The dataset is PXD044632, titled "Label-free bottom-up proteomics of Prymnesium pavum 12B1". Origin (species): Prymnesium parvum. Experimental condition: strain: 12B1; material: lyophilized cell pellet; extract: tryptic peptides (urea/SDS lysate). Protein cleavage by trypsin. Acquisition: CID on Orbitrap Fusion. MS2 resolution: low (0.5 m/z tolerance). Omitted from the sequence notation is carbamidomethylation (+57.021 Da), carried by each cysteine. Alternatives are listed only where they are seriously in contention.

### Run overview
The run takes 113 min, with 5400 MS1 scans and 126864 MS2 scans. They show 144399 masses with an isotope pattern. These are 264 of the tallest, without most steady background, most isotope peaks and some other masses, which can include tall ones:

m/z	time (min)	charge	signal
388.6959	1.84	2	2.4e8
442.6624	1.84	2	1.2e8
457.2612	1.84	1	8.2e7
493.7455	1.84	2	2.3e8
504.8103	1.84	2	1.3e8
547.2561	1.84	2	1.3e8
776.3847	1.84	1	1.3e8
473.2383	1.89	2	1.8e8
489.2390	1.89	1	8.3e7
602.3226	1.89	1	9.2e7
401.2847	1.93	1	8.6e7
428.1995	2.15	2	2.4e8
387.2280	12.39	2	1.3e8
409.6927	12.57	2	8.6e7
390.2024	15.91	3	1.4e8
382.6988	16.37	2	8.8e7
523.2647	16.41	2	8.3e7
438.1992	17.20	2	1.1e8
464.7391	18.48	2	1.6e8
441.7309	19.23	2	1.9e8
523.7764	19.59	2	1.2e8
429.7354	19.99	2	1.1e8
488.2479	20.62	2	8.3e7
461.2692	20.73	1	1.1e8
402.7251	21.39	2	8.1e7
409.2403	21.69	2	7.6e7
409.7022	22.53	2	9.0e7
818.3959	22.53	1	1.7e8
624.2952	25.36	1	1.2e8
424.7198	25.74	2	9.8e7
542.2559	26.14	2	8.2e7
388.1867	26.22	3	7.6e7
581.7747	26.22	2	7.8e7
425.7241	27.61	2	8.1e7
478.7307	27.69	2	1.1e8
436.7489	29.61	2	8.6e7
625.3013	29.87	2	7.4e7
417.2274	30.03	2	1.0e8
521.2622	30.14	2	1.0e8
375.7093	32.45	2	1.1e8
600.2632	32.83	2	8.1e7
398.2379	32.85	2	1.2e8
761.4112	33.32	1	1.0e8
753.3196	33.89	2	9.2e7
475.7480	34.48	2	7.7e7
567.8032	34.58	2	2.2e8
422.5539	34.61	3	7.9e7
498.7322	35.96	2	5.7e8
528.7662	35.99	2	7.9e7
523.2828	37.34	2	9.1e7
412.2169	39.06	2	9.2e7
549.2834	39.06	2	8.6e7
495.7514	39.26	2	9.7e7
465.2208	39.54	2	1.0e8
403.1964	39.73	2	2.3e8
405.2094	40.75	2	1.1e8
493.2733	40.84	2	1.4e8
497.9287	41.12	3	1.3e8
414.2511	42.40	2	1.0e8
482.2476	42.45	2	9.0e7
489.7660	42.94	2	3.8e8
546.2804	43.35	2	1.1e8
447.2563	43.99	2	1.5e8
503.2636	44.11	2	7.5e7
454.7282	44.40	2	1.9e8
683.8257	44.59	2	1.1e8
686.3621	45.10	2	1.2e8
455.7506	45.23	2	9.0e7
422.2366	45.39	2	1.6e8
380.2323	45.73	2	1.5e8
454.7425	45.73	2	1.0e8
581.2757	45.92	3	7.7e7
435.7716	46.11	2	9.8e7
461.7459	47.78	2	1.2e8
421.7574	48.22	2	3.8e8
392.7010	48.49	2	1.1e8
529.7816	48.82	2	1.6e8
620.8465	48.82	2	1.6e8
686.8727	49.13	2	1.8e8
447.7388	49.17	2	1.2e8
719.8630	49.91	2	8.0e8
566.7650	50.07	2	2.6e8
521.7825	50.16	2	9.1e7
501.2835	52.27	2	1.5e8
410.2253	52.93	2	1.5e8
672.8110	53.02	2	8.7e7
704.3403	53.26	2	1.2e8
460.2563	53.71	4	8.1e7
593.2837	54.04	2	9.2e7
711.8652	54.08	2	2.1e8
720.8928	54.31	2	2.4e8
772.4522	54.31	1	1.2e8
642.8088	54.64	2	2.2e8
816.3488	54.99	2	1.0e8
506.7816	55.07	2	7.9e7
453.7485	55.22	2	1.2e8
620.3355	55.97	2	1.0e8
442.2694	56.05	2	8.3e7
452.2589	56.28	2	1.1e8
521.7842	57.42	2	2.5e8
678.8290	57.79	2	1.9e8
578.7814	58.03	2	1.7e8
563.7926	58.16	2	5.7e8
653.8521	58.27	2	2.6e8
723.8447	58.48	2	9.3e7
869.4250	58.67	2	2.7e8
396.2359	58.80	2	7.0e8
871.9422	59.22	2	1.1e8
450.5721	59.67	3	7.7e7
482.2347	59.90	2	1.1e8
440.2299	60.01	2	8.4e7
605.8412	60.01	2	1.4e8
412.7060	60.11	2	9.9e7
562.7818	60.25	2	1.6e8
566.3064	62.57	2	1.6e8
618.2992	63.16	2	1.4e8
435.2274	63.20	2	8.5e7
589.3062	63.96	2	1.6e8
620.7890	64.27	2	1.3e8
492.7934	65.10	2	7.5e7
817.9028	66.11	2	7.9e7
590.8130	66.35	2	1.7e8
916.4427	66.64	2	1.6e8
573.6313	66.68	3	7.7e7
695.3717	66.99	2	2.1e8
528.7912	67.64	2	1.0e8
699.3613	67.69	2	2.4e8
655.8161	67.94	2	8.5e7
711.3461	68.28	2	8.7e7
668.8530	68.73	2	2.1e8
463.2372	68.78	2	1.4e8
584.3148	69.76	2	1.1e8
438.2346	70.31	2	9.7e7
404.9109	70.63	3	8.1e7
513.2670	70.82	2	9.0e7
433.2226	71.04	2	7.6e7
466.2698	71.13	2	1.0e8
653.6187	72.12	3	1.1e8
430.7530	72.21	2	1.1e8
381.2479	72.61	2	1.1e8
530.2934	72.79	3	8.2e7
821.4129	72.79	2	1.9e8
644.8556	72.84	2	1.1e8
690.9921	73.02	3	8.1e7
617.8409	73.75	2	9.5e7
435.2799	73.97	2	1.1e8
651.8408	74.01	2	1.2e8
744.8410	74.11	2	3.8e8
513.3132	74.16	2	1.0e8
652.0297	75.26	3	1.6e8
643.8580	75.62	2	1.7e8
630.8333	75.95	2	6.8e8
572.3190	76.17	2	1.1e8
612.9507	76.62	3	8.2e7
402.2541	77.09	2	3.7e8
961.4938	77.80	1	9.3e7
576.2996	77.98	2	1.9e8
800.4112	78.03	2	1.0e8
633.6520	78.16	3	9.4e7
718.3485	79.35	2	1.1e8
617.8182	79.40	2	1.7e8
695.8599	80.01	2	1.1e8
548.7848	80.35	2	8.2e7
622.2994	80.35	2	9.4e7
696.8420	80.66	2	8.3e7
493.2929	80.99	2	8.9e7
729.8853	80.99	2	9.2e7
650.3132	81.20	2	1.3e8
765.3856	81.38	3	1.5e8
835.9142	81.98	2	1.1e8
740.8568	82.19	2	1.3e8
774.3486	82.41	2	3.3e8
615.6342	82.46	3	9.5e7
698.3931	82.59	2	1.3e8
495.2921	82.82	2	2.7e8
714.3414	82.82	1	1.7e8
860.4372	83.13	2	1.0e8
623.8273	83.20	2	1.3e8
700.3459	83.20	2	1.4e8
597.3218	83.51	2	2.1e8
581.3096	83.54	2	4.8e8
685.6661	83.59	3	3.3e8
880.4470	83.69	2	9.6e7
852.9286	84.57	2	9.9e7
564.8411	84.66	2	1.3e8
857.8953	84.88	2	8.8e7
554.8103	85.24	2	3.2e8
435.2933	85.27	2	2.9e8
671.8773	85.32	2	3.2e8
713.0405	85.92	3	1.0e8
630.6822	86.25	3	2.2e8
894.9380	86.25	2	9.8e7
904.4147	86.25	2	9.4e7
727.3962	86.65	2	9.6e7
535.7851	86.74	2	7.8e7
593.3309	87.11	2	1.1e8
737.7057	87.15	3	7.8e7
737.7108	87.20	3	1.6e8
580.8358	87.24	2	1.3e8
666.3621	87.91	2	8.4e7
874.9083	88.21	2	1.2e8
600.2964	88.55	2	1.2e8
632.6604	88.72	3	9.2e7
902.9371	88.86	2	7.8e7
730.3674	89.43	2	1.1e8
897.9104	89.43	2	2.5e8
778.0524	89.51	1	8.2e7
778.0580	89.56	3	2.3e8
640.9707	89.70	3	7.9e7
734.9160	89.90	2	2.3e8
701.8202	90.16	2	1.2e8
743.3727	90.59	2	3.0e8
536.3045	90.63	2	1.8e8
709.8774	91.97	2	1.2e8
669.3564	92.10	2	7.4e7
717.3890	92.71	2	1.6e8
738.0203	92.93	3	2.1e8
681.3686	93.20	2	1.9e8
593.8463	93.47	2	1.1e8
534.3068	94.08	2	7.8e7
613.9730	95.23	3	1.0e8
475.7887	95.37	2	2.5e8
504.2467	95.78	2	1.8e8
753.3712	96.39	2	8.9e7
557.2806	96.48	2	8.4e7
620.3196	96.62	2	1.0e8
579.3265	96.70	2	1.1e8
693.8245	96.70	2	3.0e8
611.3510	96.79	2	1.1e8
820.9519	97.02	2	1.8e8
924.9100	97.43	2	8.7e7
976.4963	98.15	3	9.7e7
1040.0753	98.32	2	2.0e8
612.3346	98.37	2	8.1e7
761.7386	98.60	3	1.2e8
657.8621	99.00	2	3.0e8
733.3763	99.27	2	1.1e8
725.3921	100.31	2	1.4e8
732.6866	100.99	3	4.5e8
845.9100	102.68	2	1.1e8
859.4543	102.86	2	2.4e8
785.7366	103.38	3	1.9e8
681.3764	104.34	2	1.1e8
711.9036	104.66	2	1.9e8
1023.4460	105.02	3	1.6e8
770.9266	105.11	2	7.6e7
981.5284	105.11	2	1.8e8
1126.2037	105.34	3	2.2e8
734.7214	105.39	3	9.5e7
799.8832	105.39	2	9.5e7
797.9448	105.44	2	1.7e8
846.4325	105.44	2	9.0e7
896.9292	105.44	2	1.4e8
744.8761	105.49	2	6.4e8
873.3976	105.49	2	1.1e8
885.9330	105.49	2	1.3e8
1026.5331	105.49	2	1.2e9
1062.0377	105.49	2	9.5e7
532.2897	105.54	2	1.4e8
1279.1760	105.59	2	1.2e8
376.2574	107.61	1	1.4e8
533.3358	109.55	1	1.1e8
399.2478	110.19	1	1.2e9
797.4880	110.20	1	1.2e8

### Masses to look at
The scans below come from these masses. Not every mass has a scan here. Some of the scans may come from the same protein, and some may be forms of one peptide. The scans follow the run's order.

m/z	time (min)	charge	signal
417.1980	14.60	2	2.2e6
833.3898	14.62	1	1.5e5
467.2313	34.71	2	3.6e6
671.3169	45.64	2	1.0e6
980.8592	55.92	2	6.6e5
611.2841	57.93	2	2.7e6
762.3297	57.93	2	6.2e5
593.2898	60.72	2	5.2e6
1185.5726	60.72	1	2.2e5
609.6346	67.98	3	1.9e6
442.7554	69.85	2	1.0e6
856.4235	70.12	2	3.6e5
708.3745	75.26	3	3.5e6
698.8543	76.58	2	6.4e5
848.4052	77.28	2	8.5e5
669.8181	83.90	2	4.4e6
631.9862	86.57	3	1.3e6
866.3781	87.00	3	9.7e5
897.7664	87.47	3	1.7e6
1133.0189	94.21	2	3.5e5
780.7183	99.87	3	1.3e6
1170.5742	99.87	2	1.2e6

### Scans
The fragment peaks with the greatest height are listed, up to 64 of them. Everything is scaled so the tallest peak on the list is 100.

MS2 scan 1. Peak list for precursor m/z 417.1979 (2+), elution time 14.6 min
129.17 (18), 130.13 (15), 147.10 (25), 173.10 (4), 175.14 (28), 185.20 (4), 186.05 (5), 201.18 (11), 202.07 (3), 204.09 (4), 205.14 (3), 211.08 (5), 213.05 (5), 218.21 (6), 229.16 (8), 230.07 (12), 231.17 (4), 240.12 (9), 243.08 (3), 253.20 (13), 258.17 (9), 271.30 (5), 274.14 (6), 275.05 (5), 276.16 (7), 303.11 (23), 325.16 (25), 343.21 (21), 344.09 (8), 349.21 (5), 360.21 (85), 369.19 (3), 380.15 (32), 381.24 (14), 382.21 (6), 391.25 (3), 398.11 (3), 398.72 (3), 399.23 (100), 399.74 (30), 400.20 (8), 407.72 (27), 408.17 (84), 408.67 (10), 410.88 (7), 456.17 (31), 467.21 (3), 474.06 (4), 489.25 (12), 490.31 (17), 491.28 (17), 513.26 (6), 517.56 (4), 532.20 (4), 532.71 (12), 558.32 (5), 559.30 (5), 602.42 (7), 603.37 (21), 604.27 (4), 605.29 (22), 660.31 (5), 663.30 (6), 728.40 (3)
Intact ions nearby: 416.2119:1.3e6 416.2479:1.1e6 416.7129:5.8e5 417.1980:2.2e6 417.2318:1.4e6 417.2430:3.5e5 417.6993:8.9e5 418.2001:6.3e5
Hits:
- EVNMGQR, 98%
From: Medium-chain specific acyl-CoA dehydrogenase, mitochondrial (AB1Y20_004922, A0AB34J0A0)
Marked peaks: 175.14 y1 | 201.18 a2 | 211.08 b2-18 | 229.16 b2 | 303.11 y2 or y5^2+ | 325.16 b3-18 | 343.21 b3 | 360.21 y3 | 408.17 precursor-18^2+ | 456.17 b4-18 | 491.28 y4 | 513.26 b5-18 | 605.29 y5

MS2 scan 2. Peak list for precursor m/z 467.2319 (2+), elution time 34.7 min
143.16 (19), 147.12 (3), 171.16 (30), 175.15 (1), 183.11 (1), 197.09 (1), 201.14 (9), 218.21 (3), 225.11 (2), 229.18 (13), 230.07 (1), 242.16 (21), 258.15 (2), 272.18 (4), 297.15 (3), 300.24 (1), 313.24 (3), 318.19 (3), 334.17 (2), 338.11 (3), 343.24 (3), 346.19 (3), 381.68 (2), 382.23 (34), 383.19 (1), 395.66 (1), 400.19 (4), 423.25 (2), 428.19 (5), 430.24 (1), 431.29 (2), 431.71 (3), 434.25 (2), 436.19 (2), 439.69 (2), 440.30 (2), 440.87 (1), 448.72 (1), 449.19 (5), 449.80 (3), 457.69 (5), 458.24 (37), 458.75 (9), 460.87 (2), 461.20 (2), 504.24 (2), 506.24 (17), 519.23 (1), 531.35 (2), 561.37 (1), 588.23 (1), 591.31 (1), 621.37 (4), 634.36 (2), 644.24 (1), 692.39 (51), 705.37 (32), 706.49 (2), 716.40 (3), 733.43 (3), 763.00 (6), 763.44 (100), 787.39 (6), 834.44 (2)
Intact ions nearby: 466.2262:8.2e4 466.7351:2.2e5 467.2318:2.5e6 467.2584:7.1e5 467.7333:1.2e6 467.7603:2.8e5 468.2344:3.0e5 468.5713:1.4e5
Hits:
- AVAWCQAK, 99%
From: Uncharacterized protein (AB1Y20_016688, A0AB34IBH6)
Marked peaks: 143.16 a2 | 147.12 y1 | 171.16 b2 | 201.14 y2-17 | 218.21 y2 | 242.16 b3 | 346.19 y3 | 382.23 y6^2+ | 428.19 b4 | 431.71 y7^2+ | 458.24 precursor-18^2+ | 506.24 y4 | 692.39 y5 | 716.40 b6 | 763.44 y6 | 787.39 b7

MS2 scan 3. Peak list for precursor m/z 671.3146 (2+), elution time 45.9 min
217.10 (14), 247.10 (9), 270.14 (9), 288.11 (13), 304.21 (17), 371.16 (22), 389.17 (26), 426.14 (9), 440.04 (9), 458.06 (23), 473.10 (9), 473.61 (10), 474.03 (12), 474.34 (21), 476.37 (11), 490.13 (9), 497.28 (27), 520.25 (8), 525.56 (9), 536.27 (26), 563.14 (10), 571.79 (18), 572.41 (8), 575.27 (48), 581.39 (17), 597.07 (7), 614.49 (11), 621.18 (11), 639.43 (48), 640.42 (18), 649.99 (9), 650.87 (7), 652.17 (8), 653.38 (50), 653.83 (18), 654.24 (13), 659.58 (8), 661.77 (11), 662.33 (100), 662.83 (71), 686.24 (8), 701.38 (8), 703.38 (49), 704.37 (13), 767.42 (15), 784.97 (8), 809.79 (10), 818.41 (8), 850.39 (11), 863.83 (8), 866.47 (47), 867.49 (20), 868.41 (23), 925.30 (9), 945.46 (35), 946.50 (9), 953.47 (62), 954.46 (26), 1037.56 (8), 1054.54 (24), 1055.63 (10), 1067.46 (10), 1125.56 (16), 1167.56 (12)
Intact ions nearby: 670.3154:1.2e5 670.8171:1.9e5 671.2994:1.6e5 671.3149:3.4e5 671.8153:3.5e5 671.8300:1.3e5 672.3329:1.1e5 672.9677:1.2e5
Hits:
- TDATSYQTGLER, 99%
From: NAD(P)-binding domain-containing protein (AB1Y20_014988, A0AB34K189)
Marked peaks: 217.10 b2 | 270.14 b3-18 | 288.11 b3 | 304.21 y2 | 371.16 b4-18 | 389.17 b4 | 474.34 y4 | 476.37 b5 | 575.27 y5 | 621.18 b6-18 or y11^2+ | 639.43 b6 | 640.42 b6 isotope | 662.33 precursor-18^2+ | 686.24 y6-17 | 703.38 y6 | 704.37 y6 isotope | 767.42 b7 | 850.39 b8-18 | 866.47 y7 | 867.49 y7 isotope | 868.41 b8 | 925.30 b9 | 953.47 y8 | 954.46 y8 isotope | 1037.56 y9-17 | 1054.54 y9 | 1055.63 y9 isotope | 1125.56 y10 | 1167.56 b11

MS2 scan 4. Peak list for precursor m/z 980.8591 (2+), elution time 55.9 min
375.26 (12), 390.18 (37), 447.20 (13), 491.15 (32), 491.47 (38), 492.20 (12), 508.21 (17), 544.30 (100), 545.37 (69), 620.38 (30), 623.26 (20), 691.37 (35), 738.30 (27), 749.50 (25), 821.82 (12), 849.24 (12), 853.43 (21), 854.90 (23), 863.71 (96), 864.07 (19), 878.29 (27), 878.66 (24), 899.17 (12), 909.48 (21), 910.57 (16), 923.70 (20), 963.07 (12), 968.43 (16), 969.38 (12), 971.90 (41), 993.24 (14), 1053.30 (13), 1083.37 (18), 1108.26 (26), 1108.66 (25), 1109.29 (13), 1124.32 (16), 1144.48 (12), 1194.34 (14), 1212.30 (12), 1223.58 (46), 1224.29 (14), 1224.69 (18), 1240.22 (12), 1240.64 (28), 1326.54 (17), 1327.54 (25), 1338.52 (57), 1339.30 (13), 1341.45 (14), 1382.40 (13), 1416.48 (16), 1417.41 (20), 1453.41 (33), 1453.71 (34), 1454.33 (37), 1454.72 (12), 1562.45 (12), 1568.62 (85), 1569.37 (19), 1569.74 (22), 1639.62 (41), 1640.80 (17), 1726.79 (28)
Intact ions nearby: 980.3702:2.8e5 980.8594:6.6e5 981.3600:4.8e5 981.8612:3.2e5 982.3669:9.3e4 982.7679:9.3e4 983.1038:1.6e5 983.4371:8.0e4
Hits:
- YASADDDDDDEEETGWK, 99%
From: Transmembrane 9 superfamily member (AB1Y20_016672, A0AB34IC19)
Marked peaks: 375.26 b4-18 | 390.18 y3 | 491.47 y4 | 508.21 b5 | 620.38 y5 | 623.26 b6 | 738.30 b7 | 749.50 y6 | 853.43 b8 | 863.71 y15^2+ | 878.29 y7 | 968.43 b9 | 969.38 b9 isotope | 971.90 precursor-18^2+ | 993.24 y8 | 1083.37 b10 | 1108.26 y9 | 1194.34 b11-18 | 1212.30 b11 | 1223.58 y10 | 1338.52 y11 | 1341.45 b12 | 1453.71 y12 | 1568.62 y13 | 1639.62 y14 | 1640.80 y14 isotope | 1726.79 y15

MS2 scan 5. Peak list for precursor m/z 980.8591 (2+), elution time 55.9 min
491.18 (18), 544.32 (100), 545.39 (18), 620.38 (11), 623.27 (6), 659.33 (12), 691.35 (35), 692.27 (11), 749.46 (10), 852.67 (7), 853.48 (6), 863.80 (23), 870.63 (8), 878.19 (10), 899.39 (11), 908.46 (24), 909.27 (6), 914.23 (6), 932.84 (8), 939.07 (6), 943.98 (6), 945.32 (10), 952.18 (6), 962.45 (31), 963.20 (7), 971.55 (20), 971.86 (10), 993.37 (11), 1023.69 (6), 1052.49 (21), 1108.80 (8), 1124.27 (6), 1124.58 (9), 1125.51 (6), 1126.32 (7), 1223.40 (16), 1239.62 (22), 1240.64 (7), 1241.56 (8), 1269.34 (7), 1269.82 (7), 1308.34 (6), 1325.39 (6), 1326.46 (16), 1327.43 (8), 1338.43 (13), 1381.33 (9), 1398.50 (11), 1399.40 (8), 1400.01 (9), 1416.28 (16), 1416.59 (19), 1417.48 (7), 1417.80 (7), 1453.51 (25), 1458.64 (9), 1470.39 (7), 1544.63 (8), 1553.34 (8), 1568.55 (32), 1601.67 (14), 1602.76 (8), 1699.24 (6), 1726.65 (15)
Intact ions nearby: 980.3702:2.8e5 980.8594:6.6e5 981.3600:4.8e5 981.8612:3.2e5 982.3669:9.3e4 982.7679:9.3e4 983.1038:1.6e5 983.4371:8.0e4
The same precursor as scan 4 and at about the same time. The peaks in common include scan 4's y6, y8, y10, y11, y12, y13, y15 and y15^2+.
Hits:
- YASADDDDDDEEETGWK, 99%
From: Transmembrane 9 superfamily member (AB1Y20_016672, A0AB34IC19)
Marked peaks: 491.18 y4 | 620.38 y5 | 623.27 b6 | 749.46 y6 | 863.80 y15^2+ | 899.39 y16^2+ | 971.86 precursor-18^2+ | 993.37 y8 | 1223.40 y10 | 1338.43 y11 | 1453.51 y12 | 1470.39 b13 | 1553.34 b14-18 | 1568.55 y13 | 1726.65 y15

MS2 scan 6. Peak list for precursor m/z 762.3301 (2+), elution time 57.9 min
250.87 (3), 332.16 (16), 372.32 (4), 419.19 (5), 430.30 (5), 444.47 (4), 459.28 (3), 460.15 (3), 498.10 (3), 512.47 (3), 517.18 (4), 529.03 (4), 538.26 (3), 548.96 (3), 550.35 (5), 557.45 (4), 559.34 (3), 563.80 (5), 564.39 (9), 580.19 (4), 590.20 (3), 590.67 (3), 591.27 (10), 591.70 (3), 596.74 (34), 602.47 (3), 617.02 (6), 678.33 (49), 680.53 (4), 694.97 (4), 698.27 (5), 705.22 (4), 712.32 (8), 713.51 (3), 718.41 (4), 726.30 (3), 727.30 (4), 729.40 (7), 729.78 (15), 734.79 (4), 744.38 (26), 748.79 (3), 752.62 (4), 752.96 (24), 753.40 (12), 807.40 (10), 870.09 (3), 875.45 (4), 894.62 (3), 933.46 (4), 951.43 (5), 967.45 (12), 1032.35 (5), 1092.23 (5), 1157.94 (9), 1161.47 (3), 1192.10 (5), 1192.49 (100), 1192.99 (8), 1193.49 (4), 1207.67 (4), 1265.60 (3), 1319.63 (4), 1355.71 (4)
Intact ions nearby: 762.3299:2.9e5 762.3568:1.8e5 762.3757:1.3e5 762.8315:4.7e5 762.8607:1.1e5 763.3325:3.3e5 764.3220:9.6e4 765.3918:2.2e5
Hits:
- PAYPQCTDVEMGR, 99%
From: Uncharacterized protein (AB1Y20_015700, A0AB34K1P7)
Marked peaks: 332.16 b3 | 557.45 b5 | 591.27 y5 | 596.74 y10^2+ | 678.33 y11^2+ | 753.40 precursor-18^2+ | 807.40 y7 | 933.46 b8 | 967.45 y8 | 1032.35 b9 | 1161.47 b10 | 1192.49 y10 | 1355.71 y11

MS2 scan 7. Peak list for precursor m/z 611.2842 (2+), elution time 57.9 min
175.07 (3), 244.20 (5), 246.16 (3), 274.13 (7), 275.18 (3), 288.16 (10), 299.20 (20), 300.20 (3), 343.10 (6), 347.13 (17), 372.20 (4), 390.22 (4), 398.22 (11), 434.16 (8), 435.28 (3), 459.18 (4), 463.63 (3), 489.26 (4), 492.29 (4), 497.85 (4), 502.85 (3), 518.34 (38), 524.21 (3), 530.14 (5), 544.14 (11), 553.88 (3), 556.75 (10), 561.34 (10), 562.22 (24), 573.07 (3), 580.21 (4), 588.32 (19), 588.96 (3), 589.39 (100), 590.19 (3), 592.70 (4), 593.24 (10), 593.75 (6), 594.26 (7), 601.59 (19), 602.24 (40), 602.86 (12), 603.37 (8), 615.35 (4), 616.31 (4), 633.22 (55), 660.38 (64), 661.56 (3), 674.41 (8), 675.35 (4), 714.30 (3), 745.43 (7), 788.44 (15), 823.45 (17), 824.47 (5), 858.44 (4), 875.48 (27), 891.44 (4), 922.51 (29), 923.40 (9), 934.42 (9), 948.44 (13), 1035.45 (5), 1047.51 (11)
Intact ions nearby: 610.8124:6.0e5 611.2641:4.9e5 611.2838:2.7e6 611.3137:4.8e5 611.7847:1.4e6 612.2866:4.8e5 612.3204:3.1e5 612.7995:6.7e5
Hits:
- DACSQAPGFIR, 99%
From: Uncharacterized protein (AB1Y20_015700, A0AB34K1P7)
Marked peaks: 175.07 y1 | 288.16 y2 | 347.13 b3 | 434.16 b4 | 435.28 y3 | 492.29 y4 | 518.34 y9^2+ | 544.14 b5-18 | 553.88 y10^2+ | 562.22 b5 | 589.39 y5 | 590.19 y5 isotope | 602.24 precursor-18^2+ | 615.35 b6-18 | 633.22 b6 | 660.38 y6 | 661.56 y6 isotope | 788.44 y7 | 858.44 y8-17 | 875.48 y8 | 934.42 b9 | 1035.45 y9 | 1047.51 b10

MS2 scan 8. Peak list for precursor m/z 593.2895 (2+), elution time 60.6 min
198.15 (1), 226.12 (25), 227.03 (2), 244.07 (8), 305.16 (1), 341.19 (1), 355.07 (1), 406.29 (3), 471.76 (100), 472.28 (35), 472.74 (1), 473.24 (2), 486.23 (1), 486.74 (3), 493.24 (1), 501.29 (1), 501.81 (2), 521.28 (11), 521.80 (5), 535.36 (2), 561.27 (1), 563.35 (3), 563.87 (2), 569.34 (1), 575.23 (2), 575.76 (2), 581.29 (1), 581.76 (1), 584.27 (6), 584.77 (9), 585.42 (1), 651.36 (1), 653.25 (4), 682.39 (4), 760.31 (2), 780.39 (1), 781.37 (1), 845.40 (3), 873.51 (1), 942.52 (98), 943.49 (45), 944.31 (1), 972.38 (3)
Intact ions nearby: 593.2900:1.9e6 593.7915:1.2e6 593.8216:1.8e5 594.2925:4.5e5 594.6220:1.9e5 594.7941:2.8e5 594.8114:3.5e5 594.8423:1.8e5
Hits:
- GSVPYFETSAK, 99%
From: Uncharacterized protein (AB1Y20_016688, A0AB34IBH6)
Marked peaks: 226.12 b3-18 | 244.07 b3 | 406.29 y4 | 471.76 y8^2+ | 521.28 y9^2+ | 535.36 y5 | 584.27 precursor-18^2+ | 651.36 b6 | 682.39 y6 | 780.39 b7 | 845.40 y7 | 942.52 y8 | 943.49 y8 isotope

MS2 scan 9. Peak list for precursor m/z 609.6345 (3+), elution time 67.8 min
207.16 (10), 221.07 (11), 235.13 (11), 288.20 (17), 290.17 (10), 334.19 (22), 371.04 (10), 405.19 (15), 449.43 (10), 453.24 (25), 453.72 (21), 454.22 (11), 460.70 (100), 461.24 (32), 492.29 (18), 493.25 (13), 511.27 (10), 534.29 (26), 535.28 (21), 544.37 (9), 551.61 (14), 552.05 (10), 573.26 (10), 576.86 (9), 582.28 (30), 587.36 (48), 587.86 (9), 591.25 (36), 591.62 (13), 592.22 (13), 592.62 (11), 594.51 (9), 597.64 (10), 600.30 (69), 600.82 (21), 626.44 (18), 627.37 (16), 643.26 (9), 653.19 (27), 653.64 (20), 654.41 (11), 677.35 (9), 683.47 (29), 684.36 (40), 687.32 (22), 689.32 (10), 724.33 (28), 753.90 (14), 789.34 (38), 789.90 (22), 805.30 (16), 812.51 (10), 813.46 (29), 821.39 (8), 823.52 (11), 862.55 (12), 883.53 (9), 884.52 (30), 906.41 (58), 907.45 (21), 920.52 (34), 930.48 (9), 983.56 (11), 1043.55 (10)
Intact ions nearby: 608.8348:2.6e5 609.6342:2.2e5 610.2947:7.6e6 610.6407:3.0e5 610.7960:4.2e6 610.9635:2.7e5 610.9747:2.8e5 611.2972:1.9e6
Hits:
- KFTAEEVTPVAAEYDR picked at isotope +1, 99%
From: Medium-chain specific acyl-CoA dehydrogenase, mitochondrial (AB1Y20_004922, A0AB34J0A0)
Marked peaks: 290.17 y2 | 453.24 y3 | 453.72 b8^2+ | 460.70 y8^2+ | 511.27 y9^2+ | 552.05 b10^2+ or y10-18^2+ | 582.28 y4 | 587.36 b11^2+ | 653.19 y5 | 687.32 b13^2+ | 689.32 b6-17 | 724.33 y6 | 823.52 y7 | 906.41 b8 | 907.45 b8 isotope | 920.52 y8

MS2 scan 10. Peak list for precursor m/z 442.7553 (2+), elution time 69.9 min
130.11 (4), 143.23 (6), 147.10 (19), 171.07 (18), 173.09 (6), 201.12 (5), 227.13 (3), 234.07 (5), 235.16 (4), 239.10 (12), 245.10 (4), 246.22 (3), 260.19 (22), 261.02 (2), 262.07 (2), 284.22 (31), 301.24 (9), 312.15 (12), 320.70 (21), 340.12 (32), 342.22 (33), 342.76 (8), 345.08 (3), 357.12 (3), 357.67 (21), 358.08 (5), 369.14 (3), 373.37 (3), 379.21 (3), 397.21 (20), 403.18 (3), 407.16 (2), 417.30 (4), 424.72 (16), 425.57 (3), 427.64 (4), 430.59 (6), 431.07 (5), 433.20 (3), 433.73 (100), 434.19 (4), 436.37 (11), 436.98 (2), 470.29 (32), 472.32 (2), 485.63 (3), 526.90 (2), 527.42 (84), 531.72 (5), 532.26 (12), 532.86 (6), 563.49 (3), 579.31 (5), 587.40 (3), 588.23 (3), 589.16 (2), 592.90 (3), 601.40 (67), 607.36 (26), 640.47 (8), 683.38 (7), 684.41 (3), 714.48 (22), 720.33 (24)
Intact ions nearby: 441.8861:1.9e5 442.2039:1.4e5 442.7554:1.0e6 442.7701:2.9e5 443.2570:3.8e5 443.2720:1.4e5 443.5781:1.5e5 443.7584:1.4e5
Hits:
- EDLGPLLK, 99%
From: Transmembrane 9 superfamily member (AB1Y20_016672, A0AB34IC19)
Marked peaks: 130.11 y1-17 | 147.10 y1 | 227.13 b2-18 | 245.10 b2 | 260.19 y2 | 320.70 y6^2+ | 340.12 b3-18 | 358.08 b3 | 373.37 y3 | 397.21 b4-18 | 433.73 precursor-18^2+ | 470.29 y4 | 527.42 y5 | 607.36 b6-18 | 640.47 y6 | 720.33 b7-18

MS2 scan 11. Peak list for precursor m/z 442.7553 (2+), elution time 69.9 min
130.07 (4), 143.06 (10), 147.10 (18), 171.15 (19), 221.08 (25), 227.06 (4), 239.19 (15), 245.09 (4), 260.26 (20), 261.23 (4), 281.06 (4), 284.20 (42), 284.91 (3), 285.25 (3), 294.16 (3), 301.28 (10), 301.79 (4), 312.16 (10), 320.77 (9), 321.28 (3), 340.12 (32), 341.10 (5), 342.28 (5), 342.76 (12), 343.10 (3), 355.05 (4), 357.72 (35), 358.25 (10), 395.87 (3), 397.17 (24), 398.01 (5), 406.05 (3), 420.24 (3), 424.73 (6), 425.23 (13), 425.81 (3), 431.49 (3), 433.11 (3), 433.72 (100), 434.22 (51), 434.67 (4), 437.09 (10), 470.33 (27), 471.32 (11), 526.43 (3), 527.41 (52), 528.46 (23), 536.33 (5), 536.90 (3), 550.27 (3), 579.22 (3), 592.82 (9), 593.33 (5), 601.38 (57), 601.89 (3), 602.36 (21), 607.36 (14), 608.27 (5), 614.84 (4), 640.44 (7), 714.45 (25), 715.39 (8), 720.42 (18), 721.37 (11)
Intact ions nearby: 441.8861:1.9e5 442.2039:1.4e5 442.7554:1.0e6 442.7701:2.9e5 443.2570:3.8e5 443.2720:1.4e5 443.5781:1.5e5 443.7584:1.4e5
The same precursor as scan 10 and at about the same time. The peaks in common include scan 10's b2, b3, y1, y2, y4, y5, y6 and y6^2+.
Hits:
- EDLGPLLK, 98%
From: Transmembrane 9 superfamily member (AB1Y20_016672, A0AB34IC19)
Marked peaks: 130.07 y1-17 | 147.10 y1 | 227.06 b2-18 | 245.09 b2 | 260.26 y2 | 320.77 y6^2+ | 340.12 b3-18 | 358.25 b3 | 397.17 b4-18 | 398.01 b4-18 isotope | 433.72 precursor-18^2+ | 470.33 y4 | 471.32 y4 isotope | 527.41 y5 | 528.46 y5 isotope | 607.36 b6-18 | 608.27 b6-18 isotope | 640.44 y6 | 720.42 b7-18

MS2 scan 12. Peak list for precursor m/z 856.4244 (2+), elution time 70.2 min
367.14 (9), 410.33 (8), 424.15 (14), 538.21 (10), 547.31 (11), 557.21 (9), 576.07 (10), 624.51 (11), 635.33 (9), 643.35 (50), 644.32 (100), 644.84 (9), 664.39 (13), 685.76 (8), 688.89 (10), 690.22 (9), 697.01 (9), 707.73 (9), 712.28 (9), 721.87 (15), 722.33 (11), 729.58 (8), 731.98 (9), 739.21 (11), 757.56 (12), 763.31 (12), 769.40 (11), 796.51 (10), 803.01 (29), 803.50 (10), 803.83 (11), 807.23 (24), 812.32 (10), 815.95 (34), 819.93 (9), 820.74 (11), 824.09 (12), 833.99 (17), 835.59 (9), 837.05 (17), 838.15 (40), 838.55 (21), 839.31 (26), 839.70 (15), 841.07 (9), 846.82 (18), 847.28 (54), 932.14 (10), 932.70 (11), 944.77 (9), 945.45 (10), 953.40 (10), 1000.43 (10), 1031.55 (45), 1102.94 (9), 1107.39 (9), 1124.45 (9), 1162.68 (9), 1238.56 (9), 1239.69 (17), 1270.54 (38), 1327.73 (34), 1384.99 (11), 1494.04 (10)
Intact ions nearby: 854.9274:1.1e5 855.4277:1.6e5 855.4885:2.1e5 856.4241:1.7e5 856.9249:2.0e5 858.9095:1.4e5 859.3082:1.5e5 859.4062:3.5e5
Hits:
- EAALGPAAVELNQGDEK, 99%
From: NAD(P)-binding domain-containing protein (AB1Y20_014988, A0AB34K189)
Marked peaks: 367.14 b4-18 | 424.15 b5-18 | 576.07 y5 | 690.22 y6 | 803.50 y7 | 847.28 precursor-18^2+ | 1031.55 y9 | 1270.54 y12 | 1327.73 y13

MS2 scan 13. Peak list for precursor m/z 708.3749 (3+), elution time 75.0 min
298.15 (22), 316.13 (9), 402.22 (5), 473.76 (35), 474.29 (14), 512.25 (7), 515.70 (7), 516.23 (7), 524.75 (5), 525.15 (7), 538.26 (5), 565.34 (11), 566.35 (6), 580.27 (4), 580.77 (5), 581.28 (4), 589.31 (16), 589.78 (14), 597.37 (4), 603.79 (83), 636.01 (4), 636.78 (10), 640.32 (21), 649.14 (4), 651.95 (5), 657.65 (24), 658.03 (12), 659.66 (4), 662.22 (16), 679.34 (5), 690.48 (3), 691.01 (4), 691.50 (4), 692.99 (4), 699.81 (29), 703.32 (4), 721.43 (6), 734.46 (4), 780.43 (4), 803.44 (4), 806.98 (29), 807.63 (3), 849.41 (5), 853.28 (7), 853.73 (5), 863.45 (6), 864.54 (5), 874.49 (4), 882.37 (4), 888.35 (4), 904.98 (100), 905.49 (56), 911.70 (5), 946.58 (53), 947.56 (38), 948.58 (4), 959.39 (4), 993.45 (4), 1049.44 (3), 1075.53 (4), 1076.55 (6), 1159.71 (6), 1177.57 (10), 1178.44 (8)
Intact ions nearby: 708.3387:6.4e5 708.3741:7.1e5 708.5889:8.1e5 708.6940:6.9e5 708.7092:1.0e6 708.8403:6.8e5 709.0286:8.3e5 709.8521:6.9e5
Hits:
- EGKPPLVQQAEPGNIYNIR, 90%
From: NADH dehydrogenase [ubiquinone] 1 alpha subcomplex subunit 7 (AB1Y20_020579, A0AB34JUZ7)
Marked peaks: 298.15 b3-17 | 402.22 y3 | 473.76 y8^2+ | 538.26 y9^2+ | 565.34 y4 | 589.31 b11^2+ | 657.65 b13-18^2+ | 721.43 b7 | 904.98 y16^2+ | 946.58 y8 | 947.56 y8 isotope | 1075.53 y9 | 1177.57 b11 | 1178.44 b11 isotope

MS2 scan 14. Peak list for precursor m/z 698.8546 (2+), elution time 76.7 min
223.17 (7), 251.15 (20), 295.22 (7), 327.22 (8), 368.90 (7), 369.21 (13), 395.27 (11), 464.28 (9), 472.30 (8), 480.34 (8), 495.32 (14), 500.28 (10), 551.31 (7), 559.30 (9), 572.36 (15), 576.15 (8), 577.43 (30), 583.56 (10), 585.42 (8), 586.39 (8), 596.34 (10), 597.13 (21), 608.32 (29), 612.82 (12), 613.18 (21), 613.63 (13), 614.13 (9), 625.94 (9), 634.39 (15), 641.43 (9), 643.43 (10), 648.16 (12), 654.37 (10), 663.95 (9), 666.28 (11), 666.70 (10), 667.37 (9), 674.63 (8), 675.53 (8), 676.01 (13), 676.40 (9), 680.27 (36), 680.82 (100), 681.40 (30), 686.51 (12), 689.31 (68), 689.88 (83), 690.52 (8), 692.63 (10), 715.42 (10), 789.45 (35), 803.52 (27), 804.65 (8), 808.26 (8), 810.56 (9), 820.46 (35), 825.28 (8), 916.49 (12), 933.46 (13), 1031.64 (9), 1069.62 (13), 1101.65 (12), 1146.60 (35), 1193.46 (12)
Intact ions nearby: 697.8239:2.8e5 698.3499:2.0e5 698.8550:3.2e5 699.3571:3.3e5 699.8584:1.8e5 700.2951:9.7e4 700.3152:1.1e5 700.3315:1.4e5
Hits:
- HLDEIPDLPYGK, 99%
From: Uncharacterized protein (AB1Y20_015700, A0AB34K1P7)
Marked peaks: 223.17 a2 | 251.15 b2 | 395.27 y7^2+ | 464.28 y4 | 495.32 b4 | 559.30 y5-18 | 577.43 y5 | 608.32 b5 | 625.94 b11^2+ | 689.88 precursor-18^2+ | 789.45 y7 | 820.46 b7 | 933.46 b8 | 1031.64 y9 | 1146.60 y10

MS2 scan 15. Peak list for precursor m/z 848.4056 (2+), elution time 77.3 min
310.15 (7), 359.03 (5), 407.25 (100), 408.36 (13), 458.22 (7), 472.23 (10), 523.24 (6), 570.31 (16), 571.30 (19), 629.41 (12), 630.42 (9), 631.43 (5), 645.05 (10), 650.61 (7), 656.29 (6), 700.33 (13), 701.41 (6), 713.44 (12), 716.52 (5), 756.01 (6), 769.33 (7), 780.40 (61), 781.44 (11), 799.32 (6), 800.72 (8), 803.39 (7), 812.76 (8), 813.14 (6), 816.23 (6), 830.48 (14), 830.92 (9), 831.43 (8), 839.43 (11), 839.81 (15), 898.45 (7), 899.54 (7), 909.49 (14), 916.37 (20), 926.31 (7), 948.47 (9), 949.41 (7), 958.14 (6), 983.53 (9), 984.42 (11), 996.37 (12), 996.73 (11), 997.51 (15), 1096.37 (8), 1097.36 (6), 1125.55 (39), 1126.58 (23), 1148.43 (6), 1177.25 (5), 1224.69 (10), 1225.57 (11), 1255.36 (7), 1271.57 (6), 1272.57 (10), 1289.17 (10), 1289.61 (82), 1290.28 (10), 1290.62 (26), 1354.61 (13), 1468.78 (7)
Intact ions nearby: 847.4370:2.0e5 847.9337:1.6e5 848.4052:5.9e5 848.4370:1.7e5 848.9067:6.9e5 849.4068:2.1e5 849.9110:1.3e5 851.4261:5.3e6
Hits:
- INDEVESEPLYPYK, 99%
From: Uncharacterized protein (AB1Y20_010390, A0AB34IQM9)
Marked peaks: 310.15 y2 | 407.25 y3 | 408.36 y3 isotope | 472.23 b4 | 570.31 y4 | 571.30 b5 | 700.33 b6 | 701.41 b6 isotope | 769.33 b7-18 | 780.40 y6 | 781.44 y6 isotope | 839.43 precursor-18^2+ | 898.45 b8-18 | 909.49 y7 | 916.37 b8 | 996.37 y8 or b9-17 | 1125.55 y9 | 1126.58 b10 | 1224.69 y10 | 1271.57 b11-18 | 1272.57 b11-17 | 1289.61 b11 | 1468.78 y12

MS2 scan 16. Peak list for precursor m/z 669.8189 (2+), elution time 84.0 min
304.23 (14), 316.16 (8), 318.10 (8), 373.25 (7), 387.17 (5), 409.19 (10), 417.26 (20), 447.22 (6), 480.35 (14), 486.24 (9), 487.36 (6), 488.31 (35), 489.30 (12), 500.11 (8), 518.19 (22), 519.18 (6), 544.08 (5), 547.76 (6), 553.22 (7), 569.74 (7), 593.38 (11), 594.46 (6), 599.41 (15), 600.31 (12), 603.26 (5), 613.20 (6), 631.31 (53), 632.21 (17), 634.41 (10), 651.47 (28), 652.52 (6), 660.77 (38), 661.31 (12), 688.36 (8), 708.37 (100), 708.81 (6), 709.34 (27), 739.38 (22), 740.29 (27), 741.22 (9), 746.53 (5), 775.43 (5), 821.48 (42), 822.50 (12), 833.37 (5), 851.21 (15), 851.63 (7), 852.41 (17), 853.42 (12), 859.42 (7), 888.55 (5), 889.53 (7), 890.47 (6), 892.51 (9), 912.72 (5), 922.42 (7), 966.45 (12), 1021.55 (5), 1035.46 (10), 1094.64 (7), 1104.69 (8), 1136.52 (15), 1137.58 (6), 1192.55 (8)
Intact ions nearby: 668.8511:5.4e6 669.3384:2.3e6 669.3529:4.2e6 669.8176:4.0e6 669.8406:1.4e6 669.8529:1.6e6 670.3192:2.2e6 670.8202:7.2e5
Hits:
- AMDEAIGYALER, 99%
From: Medium-chain specific acyl-CoA dehydrogenase, mitochondrial (AB1Y20_004922, A0AB34J0A0)
Marked peaks: 304.23 y2 | 318.10 b3 | 417.26 y3 | 447.22 b4 | 488.31 y4 | 489.30 y4 isotope | 500.11 b5-18 | 518.19 b5 | 519.18 b5 isotope | 603.26 a6 | 613.20 b6-18 | 631.31 b6 | 632.21 b6 isotope | 634.41 y11^2+ or y5-17 | 651.47 y5 | 652.52 y5 isotope | 660.77 precursor-18^2+ | 688.36 b7 | 708.37 y6 | 821.48 y7 | 822.50 y7 isotope | 833.37 b8-18 | 892.51 y8 | 922.42 b9 | 1021.55 y9 | 1035.46 b10 | 1136.52 y10 | 1137.58 y10 isotope

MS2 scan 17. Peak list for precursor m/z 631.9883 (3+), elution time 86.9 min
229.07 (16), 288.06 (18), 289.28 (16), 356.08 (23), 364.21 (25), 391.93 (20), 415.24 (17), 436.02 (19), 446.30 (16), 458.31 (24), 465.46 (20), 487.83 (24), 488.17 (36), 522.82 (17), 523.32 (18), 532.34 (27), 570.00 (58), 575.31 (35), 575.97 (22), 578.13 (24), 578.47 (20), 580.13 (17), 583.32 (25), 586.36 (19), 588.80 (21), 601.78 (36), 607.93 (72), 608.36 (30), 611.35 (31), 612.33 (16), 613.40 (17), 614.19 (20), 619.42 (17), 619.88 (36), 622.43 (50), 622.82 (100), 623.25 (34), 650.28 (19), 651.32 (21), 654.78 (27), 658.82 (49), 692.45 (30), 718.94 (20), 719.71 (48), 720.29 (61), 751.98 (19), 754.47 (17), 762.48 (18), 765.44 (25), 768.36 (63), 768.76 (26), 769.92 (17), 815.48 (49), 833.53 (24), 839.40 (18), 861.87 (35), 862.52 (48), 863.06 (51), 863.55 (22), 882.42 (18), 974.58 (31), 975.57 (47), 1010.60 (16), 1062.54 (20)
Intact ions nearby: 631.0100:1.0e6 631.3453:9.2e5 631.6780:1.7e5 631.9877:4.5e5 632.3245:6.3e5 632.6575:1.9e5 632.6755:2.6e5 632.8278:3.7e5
Hits:
- LDYWNPSHIPTNIPAR, 99%
From: NADH dehydrogenase [ubiquinone] 1 alpha subcomplex subunit 7 (AB1Y20_020579, A0AB34JUZ7)
Marked peaks: 364.21 a3 | 578.13 b4 | 601.78 y11^2+ | 658.82 y12^2+ | 692.45 b5 | 720.29 b12^2+ | 751.98 y13^2+ | 768.36 y7 | 833.53 y14^2+

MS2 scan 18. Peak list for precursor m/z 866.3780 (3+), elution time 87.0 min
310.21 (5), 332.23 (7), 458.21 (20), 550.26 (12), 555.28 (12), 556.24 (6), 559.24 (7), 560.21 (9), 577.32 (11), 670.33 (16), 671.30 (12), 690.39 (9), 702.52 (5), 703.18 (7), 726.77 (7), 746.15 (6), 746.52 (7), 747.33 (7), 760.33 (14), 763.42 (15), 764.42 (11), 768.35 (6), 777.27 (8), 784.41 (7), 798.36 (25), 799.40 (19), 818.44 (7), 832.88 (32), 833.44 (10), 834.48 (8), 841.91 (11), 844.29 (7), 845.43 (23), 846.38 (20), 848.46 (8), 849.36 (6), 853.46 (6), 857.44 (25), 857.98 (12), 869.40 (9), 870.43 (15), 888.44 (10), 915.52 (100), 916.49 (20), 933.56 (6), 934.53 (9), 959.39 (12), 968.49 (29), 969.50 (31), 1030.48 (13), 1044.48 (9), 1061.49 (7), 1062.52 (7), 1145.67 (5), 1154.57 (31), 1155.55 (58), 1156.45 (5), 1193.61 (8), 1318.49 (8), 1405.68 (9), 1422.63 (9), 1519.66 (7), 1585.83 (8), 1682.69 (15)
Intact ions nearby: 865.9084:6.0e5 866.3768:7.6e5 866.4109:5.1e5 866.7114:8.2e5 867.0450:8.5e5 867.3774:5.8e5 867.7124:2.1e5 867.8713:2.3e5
Hits:
- MCEEPLQAAYCVTEPGAGSDVGGAK, 99%
From: Medium-chain specific acyl-CoA dehydrogenase, mitochondrial (AB1Y20_004922, A0AB34J0A0)
Marked peaks: 332.23 y4 | 458.21 y11^2+ | 550.26 b4 | 690.39 y8 | 703.18 y15^2+ | 726.77 b12^2+ | 760.33 b6 | 768.35 b13-18^2+ | 777.27 b13^2+ | 784.41 y16^2+ | 818.44 y10 | 832.88 b14-18^2+ | 841.91 b14^2+ | 870.43 b7-18 | 888.44 b7 | 915.52 y11 | 916.49 y11 isotope | 959.39 b8 | 1030.48 b9 | 1044.48 y12 | 1145.67 y13 | 1193.61 b10 | 1682.69 b14

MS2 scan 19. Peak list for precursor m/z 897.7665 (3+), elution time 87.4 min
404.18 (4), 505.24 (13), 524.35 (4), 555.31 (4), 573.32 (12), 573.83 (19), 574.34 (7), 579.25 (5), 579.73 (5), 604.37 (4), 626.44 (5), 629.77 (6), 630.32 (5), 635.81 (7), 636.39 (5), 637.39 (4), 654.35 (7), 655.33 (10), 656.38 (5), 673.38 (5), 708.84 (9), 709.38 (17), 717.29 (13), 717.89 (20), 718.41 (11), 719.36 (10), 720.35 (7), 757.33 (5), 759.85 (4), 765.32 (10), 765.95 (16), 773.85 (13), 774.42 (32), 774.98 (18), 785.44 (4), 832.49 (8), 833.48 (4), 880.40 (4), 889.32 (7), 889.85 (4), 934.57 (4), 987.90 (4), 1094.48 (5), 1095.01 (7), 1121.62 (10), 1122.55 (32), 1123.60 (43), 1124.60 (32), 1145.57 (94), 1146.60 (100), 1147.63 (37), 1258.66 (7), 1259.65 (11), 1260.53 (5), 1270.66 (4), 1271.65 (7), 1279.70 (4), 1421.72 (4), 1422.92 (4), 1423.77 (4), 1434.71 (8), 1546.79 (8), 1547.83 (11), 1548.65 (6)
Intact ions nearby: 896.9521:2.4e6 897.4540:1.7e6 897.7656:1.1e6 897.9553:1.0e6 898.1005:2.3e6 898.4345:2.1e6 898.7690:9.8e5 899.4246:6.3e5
Hits:
- NALKQDNEEDIYLPDTIDVTEQK, 99%
From: Uncharacterized protein (AB1Y20_016688, A0AB34IBH6)
Marked peaks: 404.18 y3 | 505.24 y4 | 555.31 b5 | 573.32 y10^2+ | 579.25 b10^2+ | 604.37 y5 | 629.77 y11^2+ | 635.81 b11^2+ | 717.29 b12^2+ | 765.32 b13-17^2+ or b13-18^2+ | 773.85 b13^2+ | 832.49 y7 | 833.48 y7 isotope | 889.85 y15^2+ | 1145.57 y10 | 1258.66 y11 | 1270.66 b11 | 1421.72 y12 | 1546.79 b13

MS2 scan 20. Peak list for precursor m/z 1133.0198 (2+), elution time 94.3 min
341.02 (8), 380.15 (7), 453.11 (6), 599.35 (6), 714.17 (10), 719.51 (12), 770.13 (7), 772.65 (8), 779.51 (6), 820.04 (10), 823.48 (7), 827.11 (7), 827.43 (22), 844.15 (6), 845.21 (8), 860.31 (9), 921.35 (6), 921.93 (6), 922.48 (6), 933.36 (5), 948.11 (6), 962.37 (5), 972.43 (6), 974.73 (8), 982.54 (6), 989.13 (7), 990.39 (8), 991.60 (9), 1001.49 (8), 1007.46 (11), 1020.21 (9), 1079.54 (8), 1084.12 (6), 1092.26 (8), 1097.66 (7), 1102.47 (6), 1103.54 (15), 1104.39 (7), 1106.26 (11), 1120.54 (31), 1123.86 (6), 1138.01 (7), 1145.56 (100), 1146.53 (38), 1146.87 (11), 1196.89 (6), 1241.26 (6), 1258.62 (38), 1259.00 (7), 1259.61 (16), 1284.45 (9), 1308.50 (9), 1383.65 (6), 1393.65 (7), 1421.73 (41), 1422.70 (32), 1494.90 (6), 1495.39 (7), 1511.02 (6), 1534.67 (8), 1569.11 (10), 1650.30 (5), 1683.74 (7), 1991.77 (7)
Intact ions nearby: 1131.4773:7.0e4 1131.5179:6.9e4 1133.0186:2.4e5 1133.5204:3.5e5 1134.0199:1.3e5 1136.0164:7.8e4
Compared with scan 19, this peptide measures about 426.25 Da lighter. Shared peaks include that scan's y10, y11 and y12. Shifted by that mass: scan 19's b13 to 1120.54 (b9 here).
Hits:
- QDNEEDIYLPDTIDVTEQK, 90%
From: Uncharacterized protein (AB1Y20_016688, A0AB34IBH6)
Marked peaks: 341.02 b3-17 | 599.35 b5-17 | 714.17 b6-17 | 719.51 y6 | 827.43 b7-17 | 990.39 b8-17 | 1007.46 b8 | 1102.47 b9-18 | 1103.54 b9-17 | 1104.39 b9-17 isotope | 1120.54 b9 | 1145.56 y10 | 1146.53 y10 isotope | 1258.62 y11 | 1421.73 y12 | 1422.70 y12 isotope

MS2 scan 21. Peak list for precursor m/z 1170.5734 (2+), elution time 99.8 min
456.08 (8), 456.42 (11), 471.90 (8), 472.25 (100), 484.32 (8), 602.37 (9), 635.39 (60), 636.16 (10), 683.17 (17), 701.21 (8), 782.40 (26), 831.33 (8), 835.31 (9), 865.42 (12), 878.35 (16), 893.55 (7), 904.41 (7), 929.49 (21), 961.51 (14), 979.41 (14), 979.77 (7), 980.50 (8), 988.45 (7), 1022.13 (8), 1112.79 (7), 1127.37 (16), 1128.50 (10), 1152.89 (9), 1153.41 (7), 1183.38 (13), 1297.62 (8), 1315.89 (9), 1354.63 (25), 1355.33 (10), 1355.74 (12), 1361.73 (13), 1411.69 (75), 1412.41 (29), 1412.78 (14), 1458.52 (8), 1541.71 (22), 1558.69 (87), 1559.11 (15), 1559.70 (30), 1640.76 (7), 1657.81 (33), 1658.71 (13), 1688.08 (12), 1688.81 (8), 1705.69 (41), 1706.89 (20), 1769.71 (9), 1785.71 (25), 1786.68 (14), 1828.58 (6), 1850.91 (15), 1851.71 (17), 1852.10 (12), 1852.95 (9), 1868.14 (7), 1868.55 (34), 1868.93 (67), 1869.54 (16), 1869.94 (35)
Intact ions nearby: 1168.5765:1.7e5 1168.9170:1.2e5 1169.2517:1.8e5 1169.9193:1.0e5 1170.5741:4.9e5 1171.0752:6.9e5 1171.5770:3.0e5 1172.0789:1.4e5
Hits:
- VVADAVQVFGGNGFNTEYPVEK, 99%
From: Medium-chain specific acyl-CoA dehydrogenase, mitochondrial (AB1Y20_004922, A0AB34J0A0)
Marked peaks: 456.42 b5 | 472.25 y4 | 635.39 y5 | 683.17 b7 | 782.40 b8 | 865.42 y7 | 893.55 y16^2+ | 929.49 b9 | 961.51 y8-18 | 979.41 y8 | 1183.38 y10 | 1297.62 y11 | 1354.63 y12 | 1361.73 b14 | 1411.69 y13 | 1458.52 b15-17 | 1541.71 y14-17 | 1558.69 y14 | 1640.76 y15-17 | 1657.81 y15 | 1658.71 y15 isotope | 1688.81 b17-17 | 1705.69 b17 | 1706.89 b17 isotope | 1785.71 y16 | 1786.68 y16 isotope | 1850.91 b18-18 | 1868.93 b18

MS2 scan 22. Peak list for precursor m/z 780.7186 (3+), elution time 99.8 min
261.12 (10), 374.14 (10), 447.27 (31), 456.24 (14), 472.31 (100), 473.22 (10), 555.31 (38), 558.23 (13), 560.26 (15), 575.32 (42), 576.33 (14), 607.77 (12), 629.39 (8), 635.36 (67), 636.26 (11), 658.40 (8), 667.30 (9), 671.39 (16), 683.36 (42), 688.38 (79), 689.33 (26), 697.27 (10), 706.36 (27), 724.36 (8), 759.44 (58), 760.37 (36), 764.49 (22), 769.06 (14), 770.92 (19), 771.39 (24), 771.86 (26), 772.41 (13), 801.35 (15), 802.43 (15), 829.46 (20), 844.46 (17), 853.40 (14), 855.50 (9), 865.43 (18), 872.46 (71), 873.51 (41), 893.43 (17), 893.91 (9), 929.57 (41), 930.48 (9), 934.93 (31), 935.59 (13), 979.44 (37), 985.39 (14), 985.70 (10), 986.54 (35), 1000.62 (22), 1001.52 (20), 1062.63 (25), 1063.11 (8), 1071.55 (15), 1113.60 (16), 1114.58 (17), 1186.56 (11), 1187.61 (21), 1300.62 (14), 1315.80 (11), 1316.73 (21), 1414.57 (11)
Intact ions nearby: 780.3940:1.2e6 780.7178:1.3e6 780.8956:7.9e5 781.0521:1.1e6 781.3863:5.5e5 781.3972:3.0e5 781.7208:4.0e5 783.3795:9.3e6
Same neutral mass as scan 21, at another charge and at about the same time. Shared peaks include that scan's b5, b7, b9, y4, y5, y7, y8 and y16^2+.
Hits:
- VVADAVQVFGGNGFNTEYPVEK, 99%
From: Medium-chain specific acyl-CoA dehydrogenase, mitochondrial (AB1Y20_004922, A0AB34J0A0)
Marked peaks: 456.24 b5 | 472.31 y4 | 473.22 y4 isotope | 555.31 b6 | 607.77 b13^2+ | 635.36 y5 | 636.26 y5 isotope | 683.36 b7 | 706.36 y13^2+ | 764.49 y6 | 770.92 y14-18^2+ | 829.46 y15^2+ | 844.46 b17-18^2+ | 853.40 b17^2+ | 865.43 y7 | 893.43 y16^2+ | 929.57 b9 | 930.48 b9 isotope | 934.93 b18^2+ | 979.44 y8 | 986.54 b10 | 1062.63 y20-18^2+ | 1071.55 y20^2+

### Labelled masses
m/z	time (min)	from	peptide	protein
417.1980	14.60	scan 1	EVNMGQR	Medium-chain specific acyl-CoA dehydrogenase, mitochondrial (A0AB34J0A0)
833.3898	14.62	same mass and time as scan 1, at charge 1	EVNMGQR	Medium-chain specific acyl-CoA dehydrogenase, mitochondrial (A0AB34J0A0)
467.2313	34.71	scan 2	AVAWCQAK	Uncharacterized protein (A0AB34IBH6)
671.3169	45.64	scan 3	TDATSYQTGLER	NAD(P)-binding domain-containing protein (A0AB34K189)
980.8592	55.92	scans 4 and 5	YASADDDDDDEEETGWK	Transmembrane 9 superfamily member (A0AB34IC19)
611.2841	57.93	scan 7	DACSQAPGFIR	Uncharacterized protein (A0AB34K1P7)
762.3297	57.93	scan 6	PAYPQCTDVEMGR	Uncharacterized protein (A0AB34K1P7)
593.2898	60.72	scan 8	GSVPYFETSAK	Uncharacterized protein (A0AB34IBH6)
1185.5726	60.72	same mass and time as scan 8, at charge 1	GSVPYFETSAK	Uncharacterized protein (A0AB34IBH6)
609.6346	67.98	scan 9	KFTAEEVTPVAAEYDR picked at isotope +1	Medium-chain specific acyl-CoA dehydrogenase, mitochondrial (A0AB34J0A0)
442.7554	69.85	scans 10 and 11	EDLGPLLK	Transmembrane 9 superfamily member (A0AB34IC19)
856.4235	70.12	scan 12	EAALGPAAVELNQGDEK	NAD(P)-binding domain-containing protein (A0AB34K189)
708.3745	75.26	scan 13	EGKPPLVQQAEPGNIYNIR	NADH dehydrogenase [ubiquinone] 1 alpha subcomplex subunit 7 (A0AB34JUZ7)
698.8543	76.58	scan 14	HLDEIPDLPYGK	Uncharacterized protein (A0AB34K1P7)
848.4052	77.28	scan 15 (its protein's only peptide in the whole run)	INDEVESEPLYPYK	Uncharacterized protein (A0AB34IQM9) (rests on one peptide)
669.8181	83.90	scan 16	AMDEAIGYALER	Medium-chain specific acyl-CoA dehydrogenase, mitochondrial (A0AB34J0A0)
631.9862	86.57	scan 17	LDYWNPSHIPTNIPAR	NADH dehydrogenase [ubiquinone] 1 alpha subcomplex subunit 7 (A0AB34JUZ7)
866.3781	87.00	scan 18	MCEEPLQAAYCVTEPGAGSDVGGAK	Medium-chain specific acyl-CoA dehydrogenase, mitochondrial (A0AB34J0A0)
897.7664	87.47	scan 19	NALKQDNEEDIYLPDTIDVTEQK	Uncharacterized protein (A0AB34IBH6)
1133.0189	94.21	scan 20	QDNEEDIYLPDTIDVTEQK	Uncharacterized protein (A0AB34IBH6)
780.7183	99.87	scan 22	VVADAVQVFGGNGFNTEYPVEK	Medium-chain specific acyl-CoA dehydrogenase, mitochondrial (A0AB34J0A0)
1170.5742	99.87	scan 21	VVADAVQVFGGNGFNTEYPVEK	Medium-chain specific acyl-CoA dehydrogenase, mitochondrial (A0AB34J0A0)

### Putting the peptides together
- Scans 1, 9, 16, 18, 21 and 22: 5 peptides of Medium-chain specific acyl-CoA dehydrogenase, mitochondrial (AB1Y20_004922, A0AB34J0A0). These scans cover residues 58-73, 153-177, 239-245, 297-308 and 370-391 of its 427 residues.
- Scans 2, 8, 19 and 20: 4 peptides of Uncharacterized protein (AB1Y20_016688, A0AB34IBH6). These scans cover residues 139-157 and 172-194 of its 204 residues.
- Scans 3 and 12: 2 peptides of NAD(P)-binding domain-containing protein (AB1Y20_014988, A0AB34K189). These scans cover residues 248-264 and 319-330 of its 350 residues.
- Scans 4, 5, 10 and 11: 2 peptides of Transmembrane 9 superfamily member (AB1Y20_016672, A0AB34IC19). These scans cover residues 55-62 and 246-262 of its 582 residues.
- Scans 6, 7 and 14: 3 peptides of Uncharacterized protein (AB1Y20_015700, A0AB34K1P7). These scans cover residues 100-112, 122-132 and 476-487 of its 640 residues.
- Scans 13 and 17: 2 peptides of NADH dehydrogenase [ubiquinone] 1 alpha subcomplex subunit 7 (AB1Y20_020579, A0AB34JUZ7). These scans cover residues 17-32 and 46-64 of its 148 residues.